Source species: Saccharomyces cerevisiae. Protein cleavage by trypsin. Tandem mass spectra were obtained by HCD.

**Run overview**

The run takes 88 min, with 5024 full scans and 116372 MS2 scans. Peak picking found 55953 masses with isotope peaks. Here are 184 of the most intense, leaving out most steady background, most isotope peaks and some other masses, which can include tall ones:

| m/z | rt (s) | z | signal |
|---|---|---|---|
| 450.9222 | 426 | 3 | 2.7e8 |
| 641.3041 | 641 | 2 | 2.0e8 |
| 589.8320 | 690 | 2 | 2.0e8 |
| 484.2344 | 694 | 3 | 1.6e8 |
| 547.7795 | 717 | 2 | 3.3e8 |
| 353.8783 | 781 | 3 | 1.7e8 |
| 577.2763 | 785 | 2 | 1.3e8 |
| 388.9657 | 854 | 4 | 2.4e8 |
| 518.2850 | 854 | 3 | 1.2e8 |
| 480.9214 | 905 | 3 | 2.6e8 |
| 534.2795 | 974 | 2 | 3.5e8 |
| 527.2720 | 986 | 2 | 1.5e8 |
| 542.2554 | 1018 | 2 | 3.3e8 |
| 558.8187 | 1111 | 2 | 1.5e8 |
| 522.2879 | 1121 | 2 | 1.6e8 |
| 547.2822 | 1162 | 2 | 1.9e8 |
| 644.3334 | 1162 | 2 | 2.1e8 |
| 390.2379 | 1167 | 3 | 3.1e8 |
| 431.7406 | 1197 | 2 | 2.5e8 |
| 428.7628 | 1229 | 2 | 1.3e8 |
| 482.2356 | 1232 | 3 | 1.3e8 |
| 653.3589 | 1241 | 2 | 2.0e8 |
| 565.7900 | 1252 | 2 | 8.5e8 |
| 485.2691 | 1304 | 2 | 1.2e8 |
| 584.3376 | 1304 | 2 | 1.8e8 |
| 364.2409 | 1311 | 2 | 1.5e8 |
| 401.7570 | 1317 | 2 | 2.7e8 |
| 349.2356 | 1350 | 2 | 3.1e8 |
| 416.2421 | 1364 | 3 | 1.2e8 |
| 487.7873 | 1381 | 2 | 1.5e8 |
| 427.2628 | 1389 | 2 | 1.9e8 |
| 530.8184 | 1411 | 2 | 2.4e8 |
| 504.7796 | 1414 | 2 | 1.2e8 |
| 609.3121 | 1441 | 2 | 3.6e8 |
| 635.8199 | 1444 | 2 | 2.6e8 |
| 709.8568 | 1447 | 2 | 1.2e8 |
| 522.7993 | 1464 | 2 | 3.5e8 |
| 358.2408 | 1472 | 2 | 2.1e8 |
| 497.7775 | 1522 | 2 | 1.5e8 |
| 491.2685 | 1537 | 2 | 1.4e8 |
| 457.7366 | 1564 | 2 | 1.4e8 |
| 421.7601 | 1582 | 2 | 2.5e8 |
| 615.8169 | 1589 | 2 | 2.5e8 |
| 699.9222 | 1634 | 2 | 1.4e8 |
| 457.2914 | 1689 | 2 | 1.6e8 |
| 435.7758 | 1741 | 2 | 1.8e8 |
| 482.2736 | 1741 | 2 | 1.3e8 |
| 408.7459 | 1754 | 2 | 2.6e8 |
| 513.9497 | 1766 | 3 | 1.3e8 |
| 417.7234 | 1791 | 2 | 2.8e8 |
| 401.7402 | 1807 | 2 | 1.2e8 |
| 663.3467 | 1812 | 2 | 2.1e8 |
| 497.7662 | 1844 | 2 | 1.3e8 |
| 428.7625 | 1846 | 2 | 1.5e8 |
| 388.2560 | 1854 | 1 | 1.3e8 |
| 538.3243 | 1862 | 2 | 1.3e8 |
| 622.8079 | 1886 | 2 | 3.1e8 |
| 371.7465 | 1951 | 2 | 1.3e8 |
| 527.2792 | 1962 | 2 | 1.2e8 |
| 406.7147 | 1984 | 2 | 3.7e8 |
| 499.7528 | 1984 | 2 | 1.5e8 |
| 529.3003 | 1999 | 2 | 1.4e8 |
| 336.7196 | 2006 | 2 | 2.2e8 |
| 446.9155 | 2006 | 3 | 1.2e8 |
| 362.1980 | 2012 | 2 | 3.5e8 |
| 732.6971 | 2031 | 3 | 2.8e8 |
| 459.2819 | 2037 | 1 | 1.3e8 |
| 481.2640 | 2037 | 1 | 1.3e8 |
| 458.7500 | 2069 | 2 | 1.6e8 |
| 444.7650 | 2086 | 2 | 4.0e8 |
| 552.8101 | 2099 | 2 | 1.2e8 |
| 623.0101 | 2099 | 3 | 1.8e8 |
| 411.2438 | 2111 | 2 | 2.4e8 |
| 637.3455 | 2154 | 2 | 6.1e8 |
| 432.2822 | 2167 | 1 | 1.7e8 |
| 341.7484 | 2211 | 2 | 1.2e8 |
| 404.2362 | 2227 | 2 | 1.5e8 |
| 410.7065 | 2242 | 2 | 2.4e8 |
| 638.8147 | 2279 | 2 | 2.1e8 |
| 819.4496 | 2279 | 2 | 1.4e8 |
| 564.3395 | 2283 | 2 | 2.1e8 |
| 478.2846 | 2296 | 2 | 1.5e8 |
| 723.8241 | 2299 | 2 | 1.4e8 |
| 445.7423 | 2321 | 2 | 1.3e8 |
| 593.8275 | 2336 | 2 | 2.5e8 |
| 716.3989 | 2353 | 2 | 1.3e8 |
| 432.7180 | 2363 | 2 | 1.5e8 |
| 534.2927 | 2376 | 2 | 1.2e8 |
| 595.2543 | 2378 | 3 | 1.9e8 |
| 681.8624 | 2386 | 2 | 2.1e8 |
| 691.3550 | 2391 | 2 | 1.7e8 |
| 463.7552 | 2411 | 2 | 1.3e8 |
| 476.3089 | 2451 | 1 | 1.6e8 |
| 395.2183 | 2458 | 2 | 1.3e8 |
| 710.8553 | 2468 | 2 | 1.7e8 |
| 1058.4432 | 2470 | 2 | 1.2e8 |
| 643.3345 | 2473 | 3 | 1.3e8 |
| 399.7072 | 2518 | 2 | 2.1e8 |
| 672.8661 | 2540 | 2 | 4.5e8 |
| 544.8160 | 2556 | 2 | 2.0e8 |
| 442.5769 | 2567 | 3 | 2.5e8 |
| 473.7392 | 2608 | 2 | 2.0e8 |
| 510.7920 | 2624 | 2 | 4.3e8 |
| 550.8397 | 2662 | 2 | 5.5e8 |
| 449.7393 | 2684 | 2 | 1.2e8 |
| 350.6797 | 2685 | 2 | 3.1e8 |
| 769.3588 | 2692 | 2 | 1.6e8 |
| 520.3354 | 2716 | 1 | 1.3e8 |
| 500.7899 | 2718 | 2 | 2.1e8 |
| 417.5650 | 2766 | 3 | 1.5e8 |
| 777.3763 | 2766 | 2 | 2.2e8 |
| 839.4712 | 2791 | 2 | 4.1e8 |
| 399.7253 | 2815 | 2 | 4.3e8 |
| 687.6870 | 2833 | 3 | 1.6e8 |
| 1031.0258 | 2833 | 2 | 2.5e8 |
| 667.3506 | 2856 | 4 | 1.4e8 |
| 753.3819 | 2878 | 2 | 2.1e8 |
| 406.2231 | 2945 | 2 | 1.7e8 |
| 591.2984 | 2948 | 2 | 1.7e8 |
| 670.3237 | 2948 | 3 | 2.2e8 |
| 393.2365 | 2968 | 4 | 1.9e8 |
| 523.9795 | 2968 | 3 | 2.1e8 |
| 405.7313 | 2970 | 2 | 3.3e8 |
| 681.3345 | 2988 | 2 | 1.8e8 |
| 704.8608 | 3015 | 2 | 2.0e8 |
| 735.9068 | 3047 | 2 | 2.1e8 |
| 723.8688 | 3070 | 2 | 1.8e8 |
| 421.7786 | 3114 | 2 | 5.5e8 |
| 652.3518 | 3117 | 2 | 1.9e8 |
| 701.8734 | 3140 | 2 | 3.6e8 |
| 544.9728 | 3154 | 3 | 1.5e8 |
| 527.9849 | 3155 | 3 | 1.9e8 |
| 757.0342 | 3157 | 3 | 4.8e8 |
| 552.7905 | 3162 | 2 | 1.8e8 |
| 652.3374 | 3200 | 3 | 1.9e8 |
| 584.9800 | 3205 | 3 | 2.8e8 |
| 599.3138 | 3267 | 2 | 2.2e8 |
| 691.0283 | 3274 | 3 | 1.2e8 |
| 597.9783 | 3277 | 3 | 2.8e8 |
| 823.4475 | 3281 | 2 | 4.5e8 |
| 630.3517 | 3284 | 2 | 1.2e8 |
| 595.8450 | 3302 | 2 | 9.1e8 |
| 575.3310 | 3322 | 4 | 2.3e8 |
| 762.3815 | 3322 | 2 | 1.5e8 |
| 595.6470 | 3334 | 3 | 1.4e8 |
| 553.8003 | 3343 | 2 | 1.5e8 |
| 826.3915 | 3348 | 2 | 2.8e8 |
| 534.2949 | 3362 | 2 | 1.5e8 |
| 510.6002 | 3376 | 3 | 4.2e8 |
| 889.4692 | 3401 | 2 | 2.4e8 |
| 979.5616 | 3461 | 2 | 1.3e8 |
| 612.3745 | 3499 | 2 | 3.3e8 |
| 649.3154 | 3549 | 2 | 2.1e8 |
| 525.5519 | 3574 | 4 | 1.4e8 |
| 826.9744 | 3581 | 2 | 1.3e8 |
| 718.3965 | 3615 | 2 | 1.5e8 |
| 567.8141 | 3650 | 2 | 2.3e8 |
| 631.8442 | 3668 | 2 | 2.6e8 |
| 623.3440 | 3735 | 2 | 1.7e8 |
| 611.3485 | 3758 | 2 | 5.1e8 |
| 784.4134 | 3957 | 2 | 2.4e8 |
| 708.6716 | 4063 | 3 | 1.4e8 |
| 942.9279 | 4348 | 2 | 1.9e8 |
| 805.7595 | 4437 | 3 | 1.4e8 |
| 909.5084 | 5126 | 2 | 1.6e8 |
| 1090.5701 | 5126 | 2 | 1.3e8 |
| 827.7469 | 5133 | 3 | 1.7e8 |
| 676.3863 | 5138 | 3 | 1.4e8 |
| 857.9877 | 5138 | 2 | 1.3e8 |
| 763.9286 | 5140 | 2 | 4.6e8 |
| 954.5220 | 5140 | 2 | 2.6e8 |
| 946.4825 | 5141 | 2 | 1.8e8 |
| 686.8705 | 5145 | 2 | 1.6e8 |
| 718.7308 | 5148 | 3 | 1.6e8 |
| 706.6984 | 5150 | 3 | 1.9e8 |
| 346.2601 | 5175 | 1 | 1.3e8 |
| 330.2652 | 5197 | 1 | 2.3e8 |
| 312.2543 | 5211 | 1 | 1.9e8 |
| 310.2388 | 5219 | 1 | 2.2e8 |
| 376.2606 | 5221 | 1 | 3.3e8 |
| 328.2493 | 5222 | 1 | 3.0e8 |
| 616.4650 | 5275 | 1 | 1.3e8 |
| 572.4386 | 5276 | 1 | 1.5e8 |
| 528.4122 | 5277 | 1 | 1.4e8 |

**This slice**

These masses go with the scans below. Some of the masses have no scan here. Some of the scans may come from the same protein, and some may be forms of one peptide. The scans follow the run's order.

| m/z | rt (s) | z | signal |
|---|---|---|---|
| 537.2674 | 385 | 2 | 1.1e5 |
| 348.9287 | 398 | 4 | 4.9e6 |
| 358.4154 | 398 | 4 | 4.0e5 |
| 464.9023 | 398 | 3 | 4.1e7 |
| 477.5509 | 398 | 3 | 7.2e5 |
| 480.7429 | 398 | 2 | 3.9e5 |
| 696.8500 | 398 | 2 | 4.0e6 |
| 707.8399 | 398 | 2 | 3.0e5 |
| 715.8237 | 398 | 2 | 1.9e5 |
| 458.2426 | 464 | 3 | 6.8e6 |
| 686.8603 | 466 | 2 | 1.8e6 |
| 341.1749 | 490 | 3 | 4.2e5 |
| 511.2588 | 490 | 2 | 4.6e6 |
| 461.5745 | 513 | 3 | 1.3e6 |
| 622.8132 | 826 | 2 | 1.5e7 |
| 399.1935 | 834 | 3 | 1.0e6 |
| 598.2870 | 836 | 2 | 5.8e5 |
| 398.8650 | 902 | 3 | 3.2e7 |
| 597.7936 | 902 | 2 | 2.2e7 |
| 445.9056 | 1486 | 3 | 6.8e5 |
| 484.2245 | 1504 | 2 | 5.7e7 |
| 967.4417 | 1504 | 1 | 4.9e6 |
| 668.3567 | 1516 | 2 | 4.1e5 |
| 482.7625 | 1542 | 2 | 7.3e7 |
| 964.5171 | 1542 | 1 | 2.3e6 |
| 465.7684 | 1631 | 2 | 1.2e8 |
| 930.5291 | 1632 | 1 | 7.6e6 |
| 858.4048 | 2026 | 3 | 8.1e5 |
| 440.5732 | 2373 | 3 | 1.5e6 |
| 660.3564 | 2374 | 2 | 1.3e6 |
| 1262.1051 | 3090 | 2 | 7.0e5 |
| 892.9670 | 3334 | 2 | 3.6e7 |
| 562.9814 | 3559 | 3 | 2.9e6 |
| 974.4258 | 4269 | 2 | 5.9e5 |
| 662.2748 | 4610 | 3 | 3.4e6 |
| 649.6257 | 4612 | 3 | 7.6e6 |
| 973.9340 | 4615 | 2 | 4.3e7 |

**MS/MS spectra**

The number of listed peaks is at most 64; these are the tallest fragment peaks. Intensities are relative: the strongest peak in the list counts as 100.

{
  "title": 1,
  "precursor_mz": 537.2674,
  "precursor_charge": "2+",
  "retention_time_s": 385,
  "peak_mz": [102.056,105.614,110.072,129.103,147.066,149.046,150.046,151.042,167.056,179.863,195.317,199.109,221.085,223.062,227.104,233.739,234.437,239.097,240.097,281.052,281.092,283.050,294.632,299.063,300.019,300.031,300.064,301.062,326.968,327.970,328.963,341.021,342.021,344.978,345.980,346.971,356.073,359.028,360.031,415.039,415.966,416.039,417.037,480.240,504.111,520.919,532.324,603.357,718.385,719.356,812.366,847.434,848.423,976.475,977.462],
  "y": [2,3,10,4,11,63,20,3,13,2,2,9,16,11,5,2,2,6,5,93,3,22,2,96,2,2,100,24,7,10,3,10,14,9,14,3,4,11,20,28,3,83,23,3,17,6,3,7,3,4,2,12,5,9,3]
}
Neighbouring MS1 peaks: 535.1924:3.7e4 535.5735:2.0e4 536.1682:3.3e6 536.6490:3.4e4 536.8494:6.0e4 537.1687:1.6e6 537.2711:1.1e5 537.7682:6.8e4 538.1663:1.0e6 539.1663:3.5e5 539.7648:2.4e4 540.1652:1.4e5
First choice: PEEDAQTRK (probable)
Peak assignments:
* 102.056 = imm(E)
* 129.103 = y1-H2O
* 199.109 = a2
* 227.104 = b2
* 532.324 = y4
* 603.357 = y5
* 718.385 = y6
* 847.434 = y7
* 976.475 = y8

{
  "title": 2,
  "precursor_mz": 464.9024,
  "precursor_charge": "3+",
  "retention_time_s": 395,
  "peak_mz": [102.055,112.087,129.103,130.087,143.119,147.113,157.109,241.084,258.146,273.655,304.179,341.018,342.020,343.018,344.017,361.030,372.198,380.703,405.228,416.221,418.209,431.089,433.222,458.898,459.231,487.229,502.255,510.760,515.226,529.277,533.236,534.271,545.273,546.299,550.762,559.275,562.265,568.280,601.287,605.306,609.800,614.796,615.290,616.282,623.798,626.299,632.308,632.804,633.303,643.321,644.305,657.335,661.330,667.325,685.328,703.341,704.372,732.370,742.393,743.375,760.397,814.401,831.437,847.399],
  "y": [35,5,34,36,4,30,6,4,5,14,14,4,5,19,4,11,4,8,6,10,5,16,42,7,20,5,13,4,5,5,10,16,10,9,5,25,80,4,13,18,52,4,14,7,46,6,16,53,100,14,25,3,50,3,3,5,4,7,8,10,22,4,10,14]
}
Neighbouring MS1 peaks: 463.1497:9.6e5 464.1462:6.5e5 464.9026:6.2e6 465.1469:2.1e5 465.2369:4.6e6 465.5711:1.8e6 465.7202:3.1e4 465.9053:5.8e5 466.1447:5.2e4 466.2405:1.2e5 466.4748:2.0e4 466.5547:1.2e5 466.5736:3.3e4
First choice: RFEEAVDRNEK (confident)
Peak assignments:
* 102.055 = imm(E)
* 112.087 = imm(R-NH3)
* 129.103 = y1-H2O
* 130.087 = y1-NH3
* 147.113 = y1
* 258.146 = y2-H2O
* 273.655 = y4²⁺
* 304.179 = b2
* 380.703 = y6²⁺
* 405.228 = a3
* 416.221 = y7²⁺
* 433.222 = b3
* 458.898 = precursor-H2O³⁺
* 459.231 = precursor-NH3³⁺
* 502.255 = b8²⁺
* 515.226 = DRNE internal
* 529.277 = y4-NH3
* 534.271 = a4
* 546.299 = y4
* 550.762 = b9-NH3²⁺
* 559.275 = b9²⁺
* 562.265 = b4
* 605.306 = a5
* 609.800 = y10-H2O²⁺
* 614.796 = b10-H2O²⁺
* 615.290 = b5-H2O
* 616.282 = b5-NH3
* 623.798 = b10²⁺
* 633.303 = b5
* 643.321 = y5-H2O
* 644.305 = y5-NH3
* 661.330 = y5
* 704.372 = a6
* 732.370 = b6
* 742.393 = y6-H2O
* 743.375 = y6-NH3
* 760.397 = y6
* 831.437 = y7
* 847.399 = b7

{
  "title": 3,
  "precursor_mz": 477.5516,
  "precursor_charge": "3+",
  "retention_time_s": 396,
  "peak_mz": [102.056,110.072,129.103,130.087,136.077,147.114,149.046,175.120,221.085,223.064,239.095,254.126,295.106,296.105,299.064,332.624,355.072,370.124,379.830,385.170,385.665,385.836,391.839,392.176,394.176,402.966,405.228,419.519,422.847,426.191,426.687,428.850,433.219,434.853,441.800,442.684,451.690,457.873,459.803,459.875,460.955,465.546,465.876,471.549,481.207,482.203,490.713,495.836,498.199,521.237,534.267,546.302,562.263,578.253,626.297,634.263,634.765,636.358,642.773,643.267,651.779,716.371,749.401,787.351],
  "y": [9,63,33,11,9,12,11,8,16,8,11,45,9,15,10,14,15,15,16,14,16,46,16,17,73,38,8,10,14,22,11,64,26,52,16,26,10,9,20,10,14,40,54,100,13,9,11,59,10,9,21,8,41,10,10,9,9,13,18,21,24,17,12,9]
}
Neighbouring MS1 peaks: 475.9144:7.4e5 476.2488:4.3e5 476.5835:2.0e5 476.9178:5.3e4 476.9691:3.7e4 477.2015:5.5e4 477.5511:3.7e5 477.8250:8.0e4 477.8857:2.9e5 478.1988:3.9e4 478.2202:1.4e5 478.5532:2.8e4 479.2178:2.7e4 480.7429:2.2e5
Against scan 2, this peptide measures about 37.95 Da heavier. Recurring here: scan 2's b3, b4, y1 and y4. Moved by the same mass, divided by the ion's charge: that scan's b8²⁺ to 521.237, b9²⁺ to 578.253, b10²⁺ to 642.773.
First choice: RFEEAVDRNEK with a calcium ion in place of two protons (+37.947 Da); the site is not settled (probable)
Peak assignments:
* 102.056 = imm(E)
* 129.103 = y1-H2O
* 130.087 = y1-NH3
* 147.114 = y1
* 405.228 = a3
* 426.191 = y7-H2O²⁺
* 426.687 = y7-NH3²⁺
* 433.219 = b3
* 471.549 = precursor-H2O³⁺
* 490.713 = y8-H2O²⁺
* 521.237 = b8²⁺
* 534.267 = a4
* 546.302 = y4
* 562.263 = b4
* 578.253 = b9²⁺
* 634.263 = b10-NH3²⁺
* 634.765 = b10-NH3²⁺ 13C
* 642.773 = b10²⁺

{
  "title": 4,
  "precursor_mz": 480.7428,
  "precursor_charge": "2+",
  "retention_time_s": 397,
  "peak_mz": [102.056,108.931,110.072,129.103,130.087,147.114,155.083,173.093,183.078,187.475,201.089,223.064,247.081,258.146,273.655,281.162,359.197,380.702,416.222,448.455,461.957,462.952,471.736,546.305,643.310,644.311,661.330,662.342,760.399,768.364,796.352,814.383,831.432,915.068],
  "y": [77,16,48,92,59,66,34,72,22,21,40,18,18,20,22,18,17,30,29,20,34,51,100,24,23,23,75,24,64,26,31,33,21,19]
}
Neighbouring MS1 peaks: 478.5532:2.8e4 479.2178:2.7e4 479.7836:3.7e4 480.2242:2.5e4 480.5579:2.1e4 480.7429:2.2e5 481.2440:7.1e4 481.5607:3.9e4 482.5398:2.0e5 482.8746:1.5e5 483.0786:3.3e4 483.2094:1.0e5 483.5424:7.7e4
Against scan 2, the neutral mass is about 432.21 Da lighter. The two peak together, so the shorter may have broken off the longer in the ion source. The peaks in common include scan 2's y1, y4, y4²⁺, y5, y6, y6²⁺, y7 and y7²⁺. Moved by the same mass: that scan's b5 to 201.089 (b2 here).
First choice: EAVDRNEK (confident)
Peak assignments:
* 102.056 = a1
* 129.103 = y1-H2O
* 130.087 = y1-NH3
* 147.114 = y1
* 173.093 = a2
* 183.078 = b2-H2O
* 201.089 = b2
* 258.146 = y2-H2O
* 273.655 = y4²⁺
* 380.702 = y6²⁺
* 416.222 = y7²⁺
* 471.736 = precursor-H2O²⁺
* 546.305 = y4
* 661.330 = y5
* 760.399 = y6
* 831.432 = y7

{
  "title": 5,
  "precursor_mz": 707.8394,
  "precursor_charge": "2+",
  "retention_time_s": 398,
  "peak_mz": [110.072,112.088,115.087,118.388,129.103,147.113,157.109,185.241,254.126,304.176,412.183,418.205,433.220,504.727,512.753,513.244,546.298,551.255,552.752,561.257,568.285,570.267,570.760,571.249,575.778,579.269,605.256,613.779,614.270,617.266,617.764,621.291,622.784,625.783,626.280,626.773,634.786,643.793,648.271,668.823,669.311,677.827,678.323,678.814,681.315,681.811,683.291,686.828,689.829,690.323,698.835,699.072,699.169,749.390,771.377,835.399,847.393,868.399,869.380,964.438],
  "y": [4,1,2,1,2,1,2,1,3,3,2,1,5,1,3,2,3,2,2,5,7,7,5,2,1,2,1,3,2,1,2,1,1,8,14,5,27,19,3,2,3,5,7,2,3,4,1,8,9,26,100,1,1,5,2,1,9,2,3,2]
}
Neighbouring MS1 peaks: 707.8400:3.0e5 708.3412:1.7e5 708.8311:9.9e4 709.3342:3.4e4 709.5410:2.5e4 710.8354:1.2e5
Compared with scan 2, the neutral mass is about 21.98 Da heavier. Shared peaks include scan 2's b2, b3, b7 and y1. Moved by the same mass, divided by the ion's charge: that scan's b10²⁺ to 634.786, y4 to 568.285.
First choice: RFEEAVDRNEK, carrying a sodium ion in place of a proton (+21.982 Da) at an undetermined site (probable)
Peak assignments:
* 112.088 = imm(R-NH3)
* 129.103 = y1-H2O
* 147.113 = y1
* 304.176 = b2
* 412.183 = y3
* 418.205 = y7-H2O²⁺
* 433.220 = b3
* 551.255 = y4-NH3
* 568.285 = y4
* 625.783 = b10-H2O²⁺
* 626.280 = b10-NH3²⁺
* 634.786 = b10²⁺
* 698.835 = precursor-H2O²⁺
* 835.399 = y7-H2O
* 847.393 = b7
* 964.438 = y8-H2O

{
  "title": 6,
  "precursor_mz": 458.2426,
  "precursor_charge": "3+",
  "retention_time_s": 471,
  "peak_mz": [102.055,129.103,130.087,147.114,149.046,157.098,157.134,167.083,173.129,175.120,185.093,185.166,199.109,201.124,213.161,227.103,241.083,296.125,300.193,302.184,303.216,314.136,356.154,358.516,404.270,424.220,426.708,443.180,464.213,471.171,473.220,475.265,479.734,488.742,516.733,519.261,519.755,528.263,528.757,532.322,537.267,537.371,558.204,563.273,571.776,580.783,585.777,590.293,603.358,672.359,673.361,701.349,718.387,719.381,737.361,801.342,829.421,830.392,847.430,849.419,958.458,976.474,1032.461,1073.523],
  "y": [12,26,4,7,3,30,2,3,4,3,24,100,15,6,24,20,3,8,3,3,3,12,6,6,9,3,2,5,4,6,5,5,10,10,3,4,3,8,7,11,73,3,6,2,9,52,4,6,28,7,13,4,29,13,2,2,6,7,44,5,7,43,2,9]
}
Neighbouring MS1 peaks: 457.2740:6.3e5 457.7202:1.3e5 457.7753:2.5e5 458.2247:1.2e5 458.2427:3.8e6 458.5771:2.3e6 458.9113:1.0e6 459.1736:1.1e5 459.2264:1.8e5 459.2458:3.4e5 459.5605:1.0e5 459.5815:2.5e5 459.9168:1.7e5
Relative to scan 1, this peptide measures about 299.19 Da heavier. Shared peaks include scan 1's y4, y5, y6, y7 and y8.
First choice: VISPEEDAQTRK (confident)
Peak assignments:
* 102.055 = imm(E)
* 129.103 = y1-H2O
* 130.087 = y1-NH3
* 147.114 = y1
* 157.098 = SP-CO internal
* 167.083 = SP-H2O internal
* 173.129 = IS-CO internal
* 185.093 = SP internal
* 185.166 = a2
* 199.109 = PE-CO internal
* 201.124 = IS internal
* 213.161 = b2
* 227.103 = PE internal
* 296.125 = SPE-H2O internal
* 300.193 = b3
* 302.184 = y5²⁺
* 303.216 = y2
* 314.136 = SPE internal
* 358.516 = y9³⁺
* 424.220 = y7²⁺
* 443.180 = SPEE internal
* 471.171 = PEED internal
* 479.734 = y8-H2O²⁺
* 488.742 = y8²⁺
* 528.263 = y9-H2O²⁺
* 528.757 = y9-NH3²⁺
* 532.322 = y4
* 537.267 = y9²⁺
* 571.776 = y10-H2O²⁺
* 580.783 = y10²⁺
* 603.358 = y5
* 718.387 = y6
* 829.421 = y7-H2O
* 847.430 = y7
* 958.458 = y8-H2O
* 976.474 = y8
* 1073.523 = y9

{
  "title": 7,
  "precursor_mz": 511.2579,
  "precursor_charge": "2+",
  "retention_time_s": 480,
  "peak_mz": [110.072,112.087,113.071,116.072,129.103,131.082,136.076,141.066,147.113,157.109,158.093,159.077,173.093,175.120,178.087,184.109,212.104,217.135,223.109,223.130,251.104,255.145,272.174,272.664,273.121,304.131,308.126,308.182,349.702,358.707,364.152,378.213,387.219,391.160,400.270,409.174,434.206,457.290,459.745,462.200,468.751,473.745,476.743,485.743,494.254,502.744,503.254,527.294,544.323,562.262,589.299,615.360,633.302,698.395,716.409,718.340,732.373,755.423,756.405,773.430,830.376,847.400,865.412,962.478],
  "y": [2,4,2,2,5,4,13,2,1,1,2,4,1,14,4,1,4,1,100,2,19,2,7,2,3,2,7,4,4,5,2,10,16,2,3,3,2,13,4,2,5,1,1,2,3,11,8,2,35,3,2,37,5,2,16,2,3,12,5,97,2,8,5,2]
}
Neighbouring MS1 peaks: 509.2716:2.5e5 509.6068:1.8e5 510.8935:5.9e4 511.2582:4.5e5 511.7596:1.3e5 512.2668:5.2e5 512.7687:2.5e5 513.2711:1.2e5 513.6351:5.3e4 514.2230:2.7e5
Against scan 2, the neutral mass is about 371.18 Da lighter. The peaks in common include scan 2's b4, b5, b6 and b7. Shifted by that mass: scan 2's y4 to 175.120 (y1 here).
First choice: RFEEAVDR (probable)
Peak assignments:
* 112.087 = imm(R-NH3)
* 157.109 = y1-H2O
* 158.093 = y1-NH3
* 175.120 = y1
* 273.121 = y2-NH3
* 502.744 = precursor-NH3²⁺
* 562.262 = b4
* 589.299 = y5
* 633.302 = b5
* 718.340 = y6
* 732.373 = b6
* 830.376 = b7-NH3
* 847.400 = b7
* 865.412 = y7

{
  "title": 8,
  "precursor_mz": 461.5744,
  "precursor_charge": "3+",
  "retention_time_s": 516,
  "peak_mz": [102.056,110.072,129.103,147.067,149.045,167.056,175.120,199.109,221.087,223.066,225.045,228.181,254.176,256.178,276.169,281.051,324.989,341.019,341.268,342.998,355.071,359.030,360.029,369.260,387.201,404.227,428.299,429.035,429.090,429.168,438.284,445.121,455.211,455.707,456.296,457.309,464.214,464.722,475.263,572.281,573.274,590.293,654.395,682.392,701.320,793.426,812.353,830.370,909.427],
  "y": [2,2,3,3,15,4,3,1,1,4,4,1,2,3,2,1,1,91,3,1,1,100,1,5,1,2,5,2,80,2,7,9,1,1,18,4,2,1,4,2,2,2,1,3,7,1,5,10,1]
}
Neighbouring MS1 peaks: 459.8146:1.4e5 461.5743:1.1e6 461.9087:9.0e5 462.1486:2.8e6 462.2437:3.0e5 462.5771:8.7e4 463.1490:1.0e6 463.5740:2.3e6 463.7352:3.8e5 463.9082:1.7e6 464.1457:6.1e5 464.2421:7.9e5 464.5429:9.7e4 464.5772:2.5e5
First choice: RVISPEE(-18.01)DAQTR (probable)
Peak assignments:
* 102.056 = imm(E)
* 175.120 = y1
* 228.181 = a2
* 256.178 = b2
* 276.169 = y2
* 341.268 = a3
* 369.260 = b3
* 387.201 = y3-NH3
* 404.227 = y3
* 428.299 = a4
* 438.284 = b4-H2O
* 455.211 = y8-H2O²⁺
* 456.296 = b4
* 464.214 = y8²⁺
* 475.263 = y4
* 572.281 = y5-H2O
* 590.293 = y5
* 654.395 = a6
* 682.392 = b6
* 701.320 = y6
* 793.426 = b7
* 812.353 = y7-H2O
* 830.370 = y7

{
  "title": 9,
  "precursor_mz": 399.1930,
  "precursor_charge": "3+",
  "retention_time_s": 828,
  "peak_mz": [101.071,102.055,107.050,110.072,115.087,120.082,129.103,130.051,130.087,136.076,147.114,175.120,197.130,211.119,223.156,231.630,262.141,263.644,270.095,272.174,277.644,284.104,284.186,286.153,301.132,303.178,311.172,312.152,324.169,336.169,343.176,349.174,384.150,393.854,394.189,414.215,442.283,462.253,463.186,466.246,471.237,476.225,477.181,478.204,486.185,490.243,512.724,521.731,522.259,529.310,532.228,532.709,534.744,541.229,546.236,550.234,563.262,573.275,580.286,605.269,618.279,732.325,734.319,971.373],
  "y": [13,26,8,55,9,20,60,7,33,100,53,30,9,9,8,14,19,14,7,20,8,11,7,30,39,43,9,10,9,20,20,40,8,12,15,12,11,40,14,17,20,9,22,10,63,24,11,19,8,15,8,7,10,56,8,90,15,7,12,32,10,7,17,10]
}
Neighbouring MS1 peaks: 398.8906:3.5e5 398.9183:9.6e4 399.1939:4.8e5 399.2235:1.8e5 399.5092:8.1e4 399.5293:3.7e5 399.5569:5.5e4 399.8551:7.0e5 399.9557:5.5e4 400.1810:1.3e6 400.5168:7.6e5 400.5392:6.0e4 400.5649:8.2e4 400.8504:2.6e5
First choice: ARDFN(+0.98)ELSDK (confident)
Peak assignments:
* 102.055 = imm(E)
* 120.082 = imm(F)
* 129.103 = y1-H2O
* 130.087 = y1-NH3
* 147.114 = y1
* 211.119 = b2-NH3
* 231.630 = y4²⁺
* 262.141 = y2
* 343.176 = b3
* 349.174 = y3
* 462.253 = y4
* 490.243 = b4
* 605.269 = b5
* 734.319 = b6

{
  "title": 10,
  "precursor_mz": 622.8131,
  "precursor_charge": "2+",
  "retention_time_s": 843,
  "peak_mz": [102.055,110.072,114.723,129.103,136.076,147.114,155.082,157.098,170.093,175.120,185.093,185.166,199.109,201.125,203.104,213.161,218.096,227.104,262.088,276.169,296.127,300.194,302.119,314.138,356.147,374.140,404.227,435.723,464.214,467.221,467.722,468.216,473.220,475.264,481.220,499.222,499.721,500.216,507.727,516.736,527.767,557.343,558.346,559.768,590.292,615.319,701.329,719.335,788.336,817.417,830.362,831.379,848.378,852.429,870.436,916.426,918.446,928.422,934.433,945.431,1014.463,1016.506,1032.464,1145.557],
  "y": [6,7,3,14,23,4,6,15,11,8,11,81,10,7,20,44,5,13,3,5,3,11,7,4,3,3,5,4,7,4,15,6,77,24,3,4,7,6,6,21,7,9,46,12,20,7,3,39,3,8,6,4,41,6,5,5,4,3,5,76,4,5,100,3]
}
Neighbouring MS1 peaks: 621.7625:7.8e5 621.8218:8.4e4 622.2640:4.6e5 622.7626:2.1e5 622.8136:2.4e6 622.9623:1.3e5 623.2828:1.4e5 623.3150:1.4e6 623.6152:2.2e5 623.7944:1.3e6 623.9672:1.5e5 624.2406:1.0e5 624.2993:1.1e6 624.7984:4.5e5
Relative to scan 6, this peptide measures about 128.09 Da lighter. Recurring here: scan 6's b2 and b3. Moved by the same mass: that scan's y2 to 175.120 (y1 here), y4 to 404.227 (y3 here), y5 to 475.264 (y4 here), y6 to 590.292 (y5 here), y7 to 719.335 (y6 here).
First choice: VISPEEDAQTR (confident)
Peak assignments:
* 102.055 = imm(E)
* 157.098 = SP-CO internal
* 175.120 = y1
* 185.093 = SP internal
* 185.166 = a2
* 199.109 = PE-CO internal
* 201.125 = IS internal
* 213.161 = b2
* 227.104 = PE internal
* 276.169 = y2
* 296.127 = SPE-H2O internal
* 300.194 = b3
* 314.138 = SPE internal
* 356.147 = PEE internal
* 404.227 = y3
* 464.214 = y8-H2O²⁺
* 473.220 = y8²⁺
* 475.264 = y4
* 507.727 = y9-H2O²⁺
* 516.736 = y9²⁺
* 590.292 = y5
* 701.329 = y6-H2O
* 719.335 = y6
* 830.362 = y7-H2O
* 848.378 = y7
* 945.431 = y8
* 1032.464 = y9
* 1145.557 = y10

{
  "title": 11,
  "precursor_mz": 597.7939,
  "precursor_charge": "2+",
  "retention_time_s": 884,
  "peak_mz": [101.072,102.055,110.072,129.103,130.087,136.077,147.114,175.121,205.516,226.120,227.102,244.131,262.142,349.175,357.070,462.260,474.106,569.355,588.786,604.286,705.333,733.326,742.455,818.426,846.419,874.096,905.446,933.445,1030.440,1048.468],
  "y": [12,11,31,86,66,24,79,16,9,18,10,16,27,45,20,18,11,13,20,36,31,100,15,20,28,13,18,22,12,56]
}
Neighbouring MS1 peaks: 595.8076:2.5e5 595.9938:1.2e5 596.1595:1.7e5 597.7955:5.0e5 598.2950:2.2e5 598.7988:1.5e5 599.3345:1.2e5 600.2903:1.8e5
Against scan 9, the neutral mass is about 0.98 Da lighter. The peaks in common include that scan's y1, y2, y3 and y4. Shifted by that mass: scan 9's b5 to 604.286, b6 to 733.326.
First choice: ARDFNELSDK (confident)
Peak assignments:
* 102.055 = imm(E)
* 129.103 = y1-H2O
* 130.087 = y1-NH3
* 147.114 = y1
* 244.131 = y2-H2O
* 262.142 = y2
* 349.175 = y3
* 462.260 = y4
* 588.786 = precursor-H2O²⁺
* 604.286 = b5
* 705.333 = y6
* 733.326 = b6
* 846.419 = b7
* 905.446 = a8
* 933.445 = b8
* 1030.440 = b9-H2O
* 1048.468 = b9

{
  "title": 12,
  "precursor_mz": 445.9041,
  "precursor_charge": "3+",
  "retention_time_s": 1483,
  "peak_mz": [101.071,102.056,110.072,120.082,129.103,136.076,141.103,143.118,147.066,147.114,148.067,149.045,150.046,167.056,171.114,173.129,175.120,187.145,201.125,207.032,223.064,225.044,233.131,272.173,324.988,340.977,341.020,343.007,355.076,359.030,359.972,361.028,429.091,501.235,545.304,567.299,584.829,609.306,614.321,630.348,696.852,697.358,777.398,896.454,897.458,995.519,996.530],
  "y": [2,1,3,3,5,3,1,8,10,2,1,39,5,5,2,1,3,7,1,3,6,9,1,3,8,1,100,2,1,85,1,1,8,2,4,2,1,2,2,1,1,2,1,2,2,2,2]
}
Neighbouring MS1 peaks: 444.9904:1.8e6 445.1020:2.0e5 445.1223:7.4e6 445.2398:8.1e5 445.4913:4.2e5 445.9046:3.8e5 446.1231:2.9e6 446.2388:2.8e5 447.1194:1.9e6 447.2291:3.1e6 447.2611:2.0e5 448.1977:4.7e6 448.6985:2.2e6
First choice: NEKELLSTVM(+15.99)R (probable)
Peak assignments:
* 102.056 = imm(E)
* 175.120 = y1
* 501.235 = b4
* 545.304 = y5-CH4SO
* 609.306 = y5
* 614.321 = b5
* 897.458 = b8-H2O
* 996.530 = b9-H2O

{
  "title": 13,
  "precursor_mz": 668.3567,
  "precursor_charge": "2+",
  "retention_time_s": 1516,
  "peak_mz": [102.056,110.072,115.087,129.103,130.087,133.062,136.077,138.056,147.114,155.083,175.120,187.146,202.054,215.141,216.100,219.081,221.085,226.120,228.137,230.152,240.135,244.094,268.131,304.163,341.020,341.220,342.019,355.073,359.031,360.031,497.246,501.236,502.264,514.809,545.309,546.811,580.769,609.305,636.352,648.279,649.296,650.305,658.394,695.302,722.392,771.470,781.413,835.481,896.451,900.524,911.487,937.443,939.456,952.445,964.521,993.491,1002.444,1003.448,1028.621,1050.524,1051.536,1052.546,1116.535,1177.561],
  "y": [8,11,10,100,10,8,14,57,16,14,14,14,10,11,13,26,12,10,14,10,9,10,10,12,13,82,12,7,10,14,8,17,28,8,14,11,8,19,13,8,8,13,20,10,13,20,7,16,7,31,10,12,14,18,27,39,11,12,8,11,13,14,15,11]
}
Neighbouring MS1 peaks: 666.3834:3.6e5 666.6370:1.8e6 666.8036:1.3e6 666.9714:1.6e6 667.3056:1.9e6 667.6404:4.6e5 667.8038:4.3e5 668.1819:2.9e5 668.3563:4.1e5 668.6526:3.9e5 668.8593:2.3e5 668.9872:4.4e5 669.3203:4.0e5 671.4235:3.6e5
Same neutral mass as scan 12, at another charge. Recurring here: scan 12's b4, y1 and y5.
First choice: NEKELLSTVM(+15.99)R (probable)
Peak assignments:
* 102.056 = imm(E)
* 175.120 = y1
* 216.100 = a2
* 244.094 = b2
* 501.236 = b4
* 514.809 = y9-CH4SO²⁺
* 545.309 = y5-CH4SO
* 546.811 = y9²⁺
* 609.305 = y5
* 636.352 = precursor-CH4SO²⁺
* 658.394 = y6-CH4SO
* 722.392 = y6
* 835.481 = y7
* 900.524 = y8-CH4SO
* 964.521 = y8
* 1028.621 = y9-CH4SO

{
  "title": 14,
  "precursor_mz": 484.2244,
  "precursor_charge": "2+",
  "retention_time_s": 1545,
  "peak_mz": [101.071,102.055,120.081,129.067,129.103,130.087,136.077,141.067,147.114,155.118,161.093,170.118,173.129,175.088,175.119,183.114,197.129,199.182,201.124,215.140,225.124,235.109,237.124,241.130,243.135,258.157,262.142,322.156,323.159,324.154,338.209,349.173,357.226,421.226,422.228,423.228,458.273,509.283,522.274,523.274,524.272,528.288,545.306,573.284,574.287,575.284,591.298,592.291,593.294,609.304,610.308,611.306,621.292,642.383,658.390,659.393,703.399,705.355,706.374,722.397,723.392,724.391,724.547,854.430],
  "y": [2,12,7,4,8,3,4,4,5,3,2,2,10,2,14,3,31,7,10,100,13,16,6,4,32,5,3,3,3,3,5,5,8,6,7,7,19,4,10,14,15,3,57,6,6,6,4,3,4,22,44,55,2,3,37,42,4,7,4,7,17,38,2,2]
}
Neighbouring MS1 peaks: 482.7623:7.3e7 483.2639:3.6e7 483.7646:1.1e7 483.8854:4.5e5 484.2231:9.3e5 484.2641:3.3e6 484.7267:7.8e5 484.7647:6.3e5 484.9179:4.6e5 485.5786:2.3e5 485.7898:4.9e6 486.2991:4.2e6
Compared with scan 11, this peptide measures about 227.14 Da lighter. The peaks in common include scan 11's y1, y2 and y3.
First choice: DFNELSDK (probable)
Peak assignments:
* 102.055 = imm(E)
* 120.081 = imm(F)
* 129.103 = y1-H2O
* 130.087 = y1-NH3
* 147.114 = y1
* 235.109 = a2
* 262.142 = y2
* 349.173 = y3
* 573.284 = y5-H2O
* 591.298 = y5
* 705.355 = y6

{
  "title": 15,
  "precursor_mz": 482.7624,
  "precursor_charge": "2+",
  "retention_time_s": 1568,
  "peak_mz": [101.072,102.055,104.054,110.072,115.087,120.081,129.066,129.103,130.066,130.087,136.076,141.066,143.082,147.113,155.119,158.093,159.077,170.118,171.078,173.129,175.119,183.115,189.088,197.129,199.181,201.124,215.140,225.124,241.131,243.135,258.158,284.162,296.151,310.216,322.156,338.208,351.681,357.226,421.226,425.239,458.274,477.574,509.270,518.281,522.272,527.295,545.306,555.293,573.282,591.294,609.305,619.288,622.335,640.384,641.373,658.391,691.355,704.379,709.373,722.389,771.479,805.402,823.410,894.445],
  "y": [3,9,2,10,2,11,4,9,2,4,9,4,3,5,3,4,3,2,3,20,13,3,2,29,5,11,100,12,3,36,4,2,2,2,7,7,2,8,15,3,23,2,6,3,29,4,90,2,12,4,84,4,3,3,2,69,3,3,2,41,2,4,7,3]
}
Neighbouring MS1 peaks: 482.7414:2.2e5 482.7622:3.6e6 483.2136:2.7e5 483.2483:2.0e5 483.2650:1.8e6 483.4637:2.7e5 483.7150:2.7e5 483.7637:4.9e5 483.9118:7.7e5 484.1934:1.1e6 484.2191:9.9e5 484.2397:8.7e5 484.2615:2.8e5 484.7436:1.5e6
Relative to scan 12, this peptide measures about 371.18 Da lighter. The peaks in common include scan 12's y1 and y5. Shifted by that mass: that scan's b5 to 243.135 (b2 here).
First choice: ELLSTVM(+15.99)R (confident)
Peak assignments:
* 102.055 = a1
* 104.054 = imm(M)
* 158.093 = y1-NH3
* 171.078 = ST-H2O internal
* 173.129 = LS-CO internal
* 175.119 = y1
* 183.115 = LS-H2O internal
* 189.088 = ST internal
* 201.124 = LS internal
* 215.140 = a2
* 225.124 = b2-H2O
* 243.135 = b2
* 258.158 = y2-CH4SO
* 296.151 = y5-H2O²⁺
* 322.156 = y2
* 338.208 = b3-H2O
* 357.226 = y3-CH4SO
* 421.226 = y3
* 425.239 = b4-H2O
* 458.274 = y4-CH4SO
* 522.272 = y4
* 545.306 = y5-CH4SO
* 591.294 = y5-H2O
* 609.305 = y5
* 658.391 = y6-CH4SO
* 704.379 = y6-H2O
* 722.389 = y6
* 771.479 = y7-CH4SO

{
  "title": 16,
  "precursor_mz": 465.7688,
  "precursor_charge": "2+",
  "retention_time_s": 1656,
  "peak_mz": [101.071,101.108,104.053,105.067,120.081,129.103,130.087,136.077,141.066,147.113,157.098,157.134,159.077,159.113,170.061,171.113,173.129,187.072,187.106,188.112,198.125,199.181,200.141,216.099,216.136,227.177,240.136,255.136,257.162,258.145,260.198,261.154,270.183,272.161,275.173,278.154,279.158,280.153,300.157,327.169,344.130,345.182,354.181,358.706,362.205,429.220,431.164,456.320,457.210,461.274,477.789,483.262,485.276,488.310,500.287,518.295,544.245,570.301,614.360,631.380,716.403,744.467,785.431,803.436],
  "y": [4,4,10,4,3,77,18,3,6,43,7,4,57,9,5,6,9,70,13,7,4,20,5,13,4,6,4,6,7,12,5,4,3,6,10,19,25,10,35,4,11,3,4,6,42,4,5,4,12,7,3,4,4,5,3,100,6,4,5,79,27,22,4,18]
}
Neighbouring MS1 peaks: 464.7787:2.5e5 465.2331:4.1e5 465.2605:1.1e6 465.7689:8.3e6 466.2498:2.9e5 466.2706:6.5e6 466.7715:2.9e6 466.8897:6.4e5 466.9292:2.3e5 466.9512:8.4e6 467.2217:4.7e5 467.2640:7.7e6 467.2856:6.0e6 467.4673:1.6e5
First choice: DALLGVSQK (confident)
Peak assignments:
* 101.071 = imm(Q)
* 101.108 = imm(K)
* 129.103 = y1-H2O
* 130.087 = y1-NH3
* 147.113 = y1
* 157.098 = GV internal
* 159.077 = a2
* 171.113 = LG internal
* 187.072 = b2
* 199.181 = LL-CO internal
* 216.099 = SQ internal
* 227.177 = LL internal
* 257.162 = y2-H2O
* 258.145 = y2-NH3
* 270.183 = LGV internal
* 272.161 = a3
* 275.173 = y2
* 300.157 = b3
* 345.182 = y3-NH3
* 362.205 = y3
* 461.274 = y4
* 500.287 = y5-H2O
* 518.295 = y5
* 614.360 = y6-NH3
* 631.380 = y6
* 744.467 = y7
Likely co-fragmented peptide: KSPMDIIK (2+, m/z 466.27): b2 216.136, y2 260.198, y4 488.310, y6 716.403, b7 785.431, y7 803.436

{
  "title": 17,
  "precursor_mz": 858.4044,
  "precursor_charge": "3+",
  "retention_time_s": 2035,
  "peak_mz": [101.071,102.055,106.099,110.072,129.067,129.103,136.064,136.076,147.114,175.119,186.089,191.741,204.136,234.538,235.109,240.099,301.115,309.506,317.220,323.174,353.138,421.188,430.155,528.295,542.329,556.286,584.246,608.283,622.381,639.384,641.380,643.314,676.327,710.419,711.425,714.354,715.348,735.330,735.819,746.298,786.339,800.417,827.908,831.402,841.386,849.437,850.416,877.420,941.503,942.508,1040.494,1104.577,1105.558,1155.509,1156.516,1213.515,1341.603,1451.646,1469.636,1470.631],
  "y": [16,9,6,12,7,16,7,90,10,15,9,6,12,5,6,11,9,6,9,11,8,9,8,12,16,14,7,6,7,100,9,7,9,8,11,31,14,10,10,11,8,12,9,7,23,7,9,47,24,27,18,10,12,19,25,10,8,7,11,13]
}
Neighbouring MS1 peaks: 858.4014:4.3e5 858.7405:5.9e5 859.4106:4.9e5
First choice: REGNVSAYYN(+0.98)GQEYGSSAPPQLGK (possible)
Peak assignments:
* 101.071 = imm(Q)
* 102.055 = imm(E)
* 129.103 = y1-H2O
* 136.076 = imm(Y)
* 147.114 = y1
* 186.089 = GQ internal
* 204.136 = y2
* 235.109 = AY internal
* 301.115 = EGN internal
* 317.220 = y3
* 323.174 = PPQ internal
* 430.155 = N(+0.98)GQE internal
* 528.295 = a5
* 542.329 = y5
* 556.286 = b5
* 639.384 = y6
* 643.314 = b6
* 710.419 = y7
* 714.354 = b7
* 735.330 = b13²⁺
* 877.420 = b8
* 941.503 = y10
* 942.508 = y10 13C
* 1040.494 = b9
* 1104.577 = y11
* 1155.509 = b10
* 1156.516 = b10 13C
* 1451.646 = b13-H2O
* 1469.636 = b13
* 1470.631 = b13 13C

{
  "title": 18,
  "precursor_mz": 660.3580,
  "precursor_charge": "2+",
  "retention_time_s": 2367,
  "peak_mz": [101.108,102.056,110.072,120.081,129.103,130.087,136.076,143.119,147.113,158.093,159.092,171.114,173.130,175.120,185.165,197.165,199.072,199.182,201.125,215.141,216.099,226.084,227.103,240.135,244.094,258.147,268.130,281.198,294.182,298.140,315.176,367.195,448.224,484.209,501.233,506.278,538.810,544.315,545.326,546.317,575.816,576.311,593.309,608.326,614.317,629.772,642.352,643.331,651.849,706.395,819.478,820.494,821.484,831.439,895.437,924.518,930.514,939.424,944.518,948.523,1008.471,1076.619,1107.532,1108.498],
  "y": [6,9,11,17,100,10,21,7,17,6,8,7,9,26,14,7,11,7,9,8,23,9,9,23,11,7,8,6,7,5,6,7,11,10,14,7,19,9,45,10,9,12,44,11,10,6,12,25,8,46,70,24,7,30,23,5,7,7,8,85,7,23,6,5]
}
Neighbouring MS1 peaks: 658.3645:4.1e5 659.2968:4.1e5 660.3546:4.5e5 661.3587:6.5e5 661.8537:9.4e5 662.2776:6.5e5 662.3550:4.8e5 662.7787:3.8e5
Relative to scan 12, the neutral mass is about 15.99 Da lighter. Recurring here: scan 12's b4, b5 and y1. Shifted by that mass: scan 12's y5 to 593.309.
First choice: NEKELLSTVMR (confident)
Peak assignments:
* 101.108 = imm(K)
* 102.056 = imm(E)
* 158.093 = y1-NH3
* 173.130 = LS-CO internal
* 175.120 = y1
* 201.125 = LS internal
* 216.099 = a2
* 226.084 = b2-H2O
* 240.135 = EK-H2O internal
* 244.094 = b2
* 258.147 = EK internal
* 484.209 = b4-NH3
* 501.233 = b4
* 506.278 = y4
* 538.810 = y9²⁺
* 593.309 = y5
* 614.317 = b5
* 651.849 = precursor-NH3²⁺
* 706.395 = y6
* 819.478 = y7
* 930.514 = y8-H2O
* 948.523 = y8
* 1076.619 = y9

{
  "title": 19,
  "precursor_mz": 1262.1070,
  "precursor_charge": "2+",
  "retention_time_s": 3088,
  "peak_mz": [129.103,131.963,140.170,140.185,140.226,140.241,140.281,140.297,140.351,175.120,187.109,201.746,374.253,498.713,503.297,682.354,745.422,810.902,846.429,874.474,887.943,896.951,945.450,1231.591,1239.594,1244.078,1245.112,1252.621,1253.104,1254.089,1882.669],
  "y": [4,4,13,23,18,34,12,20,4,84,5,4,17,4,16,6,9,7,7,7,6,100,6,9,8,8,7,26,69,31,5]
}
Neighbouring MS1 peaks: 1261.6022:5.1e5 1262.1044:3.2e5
First choice: SVQGWGDTAQEFGREELEEAKR isolated at M+1 (probable)
Peak assignments:
* 175.120 = y1
* 187.109 = b2
* 374.253 = y3
* 503.297 = y4
* 682.354 = y11²⁺
* 745.422 = y6
* 810.902 = y13²⁺
* 846.429 = y14²⁺
* 874.474 = y7
* 887.943 = y15-H2O²⁺
* 896.951 = y15²⁺
* 945.450 = y16-H2O²⁺
* 1252.621 = precursor-H2O²⁺
* 1253.104 = precursor-NH3²⁺

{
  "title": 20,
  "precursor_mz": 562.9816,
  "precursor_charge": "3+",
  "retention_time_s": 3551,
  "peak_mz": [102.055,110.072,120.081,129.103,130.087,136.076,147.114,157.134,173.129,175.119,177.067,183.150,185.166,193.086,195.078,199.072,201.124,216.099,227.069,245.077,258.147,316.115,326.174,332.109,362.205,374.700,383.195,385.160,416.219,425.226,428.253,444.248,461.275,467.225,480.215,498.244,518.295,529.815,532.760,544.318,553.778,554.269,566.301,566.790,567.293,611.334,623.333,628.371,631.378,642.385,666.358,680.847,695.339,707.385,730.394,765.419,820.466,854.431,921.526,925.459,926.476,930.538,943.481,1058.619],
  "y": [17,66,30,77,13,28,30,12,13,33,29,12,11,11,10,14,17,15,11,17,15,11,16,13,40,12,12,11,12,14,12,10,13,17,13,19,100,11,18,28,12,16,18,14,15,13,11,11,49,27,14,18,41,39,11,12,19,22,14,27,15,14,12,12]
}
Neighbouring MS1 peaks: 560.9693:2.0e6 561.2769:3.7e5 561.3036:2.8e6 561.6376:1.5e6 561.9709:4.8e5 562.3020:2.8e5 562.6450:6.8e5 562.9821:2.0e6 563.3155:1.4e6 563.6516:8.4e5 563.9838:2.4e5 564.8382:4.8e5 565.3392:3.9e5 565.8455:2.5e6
Relative to scan 16, the neutral mass is about 756.40 Da heavier. Shared peaks include scan 16's y1, y3, y4, y5 and y6. Moved by the same mass: that scan's b2 to 943.481 (b9 here).
First choice: EDALSLKDALLGVSQK (confident)
Peak assignments:
* 102.055 = a1
* 129.103 = y1-H2O
* 130.087 = y1-NH3
* 147.114 = y1
* 227.069 = b2-H2O
* 245.077 = b2
* 258.147 = y2-NH3
* 316.115 = b3
* 362.205 = y3
* 428.253 = LKDA internal
* 444.248 = y4-NH3
* 461.275 = y4
* 518.295 = y5
* 529.815 = y10²⁺
* 631.378 = y6
* 854.431 = b8-H2O
* 925.459 = b9-H2O
* 930.538 = y9
* 943.481 = b9
* 1058.619 = y10

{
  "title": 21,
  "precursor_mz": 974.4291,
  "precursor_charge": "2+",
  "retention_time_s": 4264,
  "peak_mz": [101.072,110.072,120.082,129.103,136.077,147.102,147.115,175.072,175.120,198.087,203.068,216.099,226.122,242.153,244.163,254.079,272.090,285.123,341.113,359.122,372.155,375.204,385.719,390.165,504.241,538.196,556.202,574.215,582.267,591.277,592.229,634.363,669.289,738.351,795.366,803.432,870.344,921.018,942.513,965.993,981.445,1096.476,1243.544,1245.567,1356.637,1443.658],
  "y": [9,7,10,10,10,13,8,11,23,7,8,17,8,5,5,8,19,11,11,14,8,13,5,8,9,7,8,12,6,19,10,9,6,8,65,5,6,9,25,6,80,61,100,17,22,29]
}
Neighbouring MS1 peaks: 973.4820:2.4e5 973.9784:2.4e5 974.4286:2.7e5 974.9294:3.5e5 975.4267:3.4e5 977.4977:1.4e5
First choice: DSSSQSIFN(+0.98)WGFSEAER (confident)
Peak assignments:
* 101.072 = imm(Q)
* 120.082 = imm(F)
* 175.072 = a2
* 175.120 = y1
* 198.087 = SQ-H2O internal
* 203.068 = b2
* 216.099 = SQ internal
* 272.090 = b3-H2O
* 359.122 = b4-H2O
* 375.204 = y3
* 390.165 = SSSQ internal
* 504.241 = y4
* 574.215 = b6-H2O
* 591.277 = y5
* 592.229 = b6
* 738.351 = y6
* 795.366 = y7
* 981.445 = y8
* 1096.476 = y9
* 1243.544 = y10
* 1356.637 = y11
* 1443.658 = y12

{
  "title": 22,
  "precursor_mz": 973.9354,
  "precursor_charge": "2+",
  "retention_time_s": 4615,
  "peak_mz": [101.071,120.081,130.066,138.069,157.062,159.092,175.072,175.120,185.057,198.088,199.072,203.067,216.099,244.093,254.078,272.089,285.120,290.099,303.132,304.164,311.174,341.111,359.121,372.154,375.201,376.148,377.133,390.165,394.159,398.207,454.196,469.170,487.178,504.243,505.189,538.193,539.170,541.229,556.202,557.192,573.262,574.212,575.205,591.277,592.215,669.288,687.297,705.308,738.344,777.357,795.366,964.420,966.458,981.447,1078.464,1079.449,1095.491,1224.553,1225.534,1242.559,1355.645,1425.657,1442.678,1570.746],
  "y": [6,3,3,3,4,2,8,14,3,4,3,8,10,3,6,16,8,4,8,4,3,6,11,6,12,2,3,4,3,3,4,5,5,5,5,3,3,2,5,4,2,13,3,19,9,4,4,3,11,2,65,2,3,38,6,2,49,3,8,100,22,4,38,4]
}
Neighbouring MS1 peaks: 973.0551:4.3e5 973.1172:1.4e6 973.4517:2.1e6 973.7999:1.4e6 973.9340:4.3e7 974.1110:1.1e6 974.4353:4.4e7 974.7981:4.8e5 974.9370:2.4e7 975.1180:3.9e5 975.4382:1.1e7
Compared with scan 21, this peptide measures about 0.99 Da lighter. Recurring here: that scan's b2, y1, y3, y4, y5, y6, y7 and y8. Shifted by that mass: that scan's y9 to 1095.491, y10 to 1242.559, y11 to 1355.645, y12 to 1442.678.
First choice: DSSSQSIFNWGFSEAER (confident)
Peak assignments:
* 101.071 = imm(Q)
* 120.081 = imm(F)
* 159.092 = imm(W)
* 175.072 = a2
* 175.120 = y1
* 185.057 = b2-H2O
* 198.088 = SQ-H2O internal
* 203.067 = b2
* 216.099 = SQ internal
* 272.089 = b3-H2O
* 285.120 = SSQ-H2O internal
* 290.099 = b3
* 303.132 = SSQ internal
* 304.164 = y2
* 359.121 = b4-H2O
* 375.201 = y3
* 377.133 = b4
* 390.165 = SSSQ internal
* 487.178 = b5-H2O
* 504.243 = y4
* 505.189 = b5
* 573.262 = y5-H2O
* 574.212 = b6-H2O
* 591.277 = y5
* 687.297 = b7-H2O
* 705.308 = b7
* 738.344 = y6
* 777.357 = y7-H2O
* 795.366 = y7
* 964.420 = y8-NH3
* 981.447 = y8
* 1078.464 = y9-NH3
* 1095.491 = y9
* 1224.553 = y10-H2O
* 1225.534 = y10-NH3
* 1242.559 = y10
* 1355.645 = y11
* 1425.657 = y12-NH3
* 1442.678 = y12
* 1570.746 = y13

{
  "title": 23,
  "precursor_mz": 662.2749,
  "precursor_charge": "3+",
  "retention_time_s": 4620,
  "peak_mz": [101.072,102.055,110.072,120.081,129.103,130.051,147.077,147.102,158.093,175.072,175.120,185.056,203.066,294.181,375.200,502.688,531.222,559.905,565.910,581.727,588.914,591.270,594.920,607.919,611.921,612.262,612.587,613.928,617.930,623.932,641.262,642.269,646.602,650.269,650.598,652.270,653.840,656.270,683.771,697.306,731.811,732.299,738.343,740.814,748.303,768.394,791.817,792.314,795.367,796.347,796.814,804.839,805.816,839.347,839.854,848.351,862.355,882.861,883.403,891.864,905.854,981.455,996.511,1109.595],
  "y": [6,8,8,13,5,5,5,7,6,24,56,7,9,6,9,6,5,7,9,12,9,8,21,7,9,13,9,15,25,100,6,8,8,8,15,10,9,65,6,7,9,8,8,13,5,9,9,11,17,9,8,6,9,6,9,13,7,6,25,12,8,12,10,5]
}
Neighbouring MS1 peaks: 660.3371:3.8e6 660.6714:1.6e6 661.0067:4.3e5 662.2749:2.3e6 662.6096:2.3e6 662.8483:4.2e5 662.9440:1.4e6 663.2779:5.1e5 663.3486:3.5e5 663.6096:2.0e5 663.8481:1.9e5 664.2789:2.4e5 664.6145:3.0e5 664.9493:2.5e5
First choice: unassigned

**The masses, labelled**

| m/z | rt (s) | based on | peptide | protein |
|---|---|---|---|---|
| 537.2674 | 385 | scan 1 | PEEDAQTRK | OM45 |
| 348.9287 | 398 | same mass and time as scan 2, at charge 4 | RFEEAVDRNEK | OM45 |
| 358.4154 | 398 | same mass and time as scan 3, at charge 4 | RFEEAVDRNEK with a calcium ion in place of two protons (+37.947 Da); the site is not settled | OM45 |
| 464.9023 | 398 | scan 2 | RFEEAVDRNEK | OM45 |
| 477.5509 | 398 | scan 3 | RFEEAVDRNEK and a calcium ion in place of two protons (+37.947 Da), position not fixed by the fragments | OM45 |
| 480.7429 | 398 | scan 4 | EAVDRNEK | OM45 |
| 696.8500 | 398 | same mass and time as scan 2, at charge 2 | RFEEAVDRNEK | OM45 |
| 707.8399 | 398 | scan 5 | RFEEAVDRNEK with a sodium ion in place of a proton (+21.982 Da); the site is not settled | OM45 |
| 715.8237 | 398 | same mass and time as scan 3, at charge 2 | RFEEAVDRNEK + a calcium ion in place of two protons (+37.947 Da) (site open) | OM45 |
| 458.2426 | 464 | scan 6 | VISPEEDAQTRK | OM45 |
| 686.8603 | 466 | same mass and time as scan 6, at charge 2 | VISPEEDAQTRK | OM45 |
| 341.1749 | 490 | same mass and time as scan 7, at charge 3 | RFEEAVDR | OM45 |
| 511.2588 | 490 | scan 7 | RFEEAVDR | OM45 |
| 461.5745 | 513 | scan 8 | RVISPEE(-18.01)DAQTR | OM45 |
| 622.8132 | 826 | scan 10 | VISPEEDAQTR | OM45 |
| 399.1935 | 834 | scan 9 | ARDFN(+0.98)ELSDK | OM45 |
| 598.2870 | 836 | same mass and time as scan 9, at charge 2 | ARDFN(+0.98)ELSDK | OM45 |
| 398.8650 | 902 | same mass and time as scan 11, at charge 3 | ARDFNELSDK | OM45 |
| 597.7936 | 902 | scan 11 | ARDFNELSDK | OM45 |
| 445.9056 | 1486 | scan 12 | NEKELLSTVM(+15.99)R | OM45 |
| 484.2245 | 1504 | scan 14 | DFNELSDK | OM45 |
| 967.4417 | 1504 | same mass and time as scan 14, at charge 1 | DFNELSDK | OM45 |
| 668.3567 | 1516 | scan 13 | NEKELLSTVM(+15.99)R | OM45 |
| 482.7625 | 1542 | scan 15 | ELLSTVM(+15.99)R | OM45 |
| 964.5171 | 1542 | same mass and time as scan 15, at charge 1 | ELLSTVM(+15.99)R | OM45 |
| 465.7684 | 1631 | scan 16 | DALLGVSQK | OM45 |
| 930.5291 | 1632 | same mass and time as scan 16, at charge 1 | DALLGVSQK | OM45 |
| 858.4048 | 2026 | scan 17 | REGNVSAYYN(+0.98)GQEYGSSAPPQLGK (only a guess) | OM45, if the peptide is right |
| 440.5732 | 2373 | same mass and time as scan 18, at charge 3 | NEKELLSTVMR | OM45 |
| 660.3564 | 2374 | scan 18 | NEKELLSTVMR | OM45 |
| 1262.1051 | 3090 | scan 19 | SVQGWGDTAQEFGREELEEAKR isolated at M+1 | OM45 |
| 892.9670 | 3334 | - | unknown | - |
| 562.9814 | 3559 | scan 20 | EDALSLKDALLGVSQK | OM45 |
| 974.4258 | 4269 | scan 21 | DSSSQSIFN(+0.98)WGFSEAER | OM45 |
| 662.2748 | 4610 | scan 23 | unknown | - |
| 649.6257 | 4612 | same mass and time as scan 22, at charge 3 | DSSSQSIFNWGFSEAER | OM45 |
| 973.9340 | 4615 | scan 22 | DSSSQSIFNWGFSEAER | OM45 |

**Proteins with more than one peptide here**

- Scans 1, 2, 3, 4, 5, 6, 7, 8, 9, 10, 11, 12, 13, 14, 15, 16, 18, 19, 20, 21 and 22: 15 peptides of Mitochondrial outer membrane protein OM45 (OM45, P16547). These scans cover residues 65-80, 91-103, 111-127, 142-160, 179-188 and 219-240 of its 393 residues. Scan 17 may belong here too.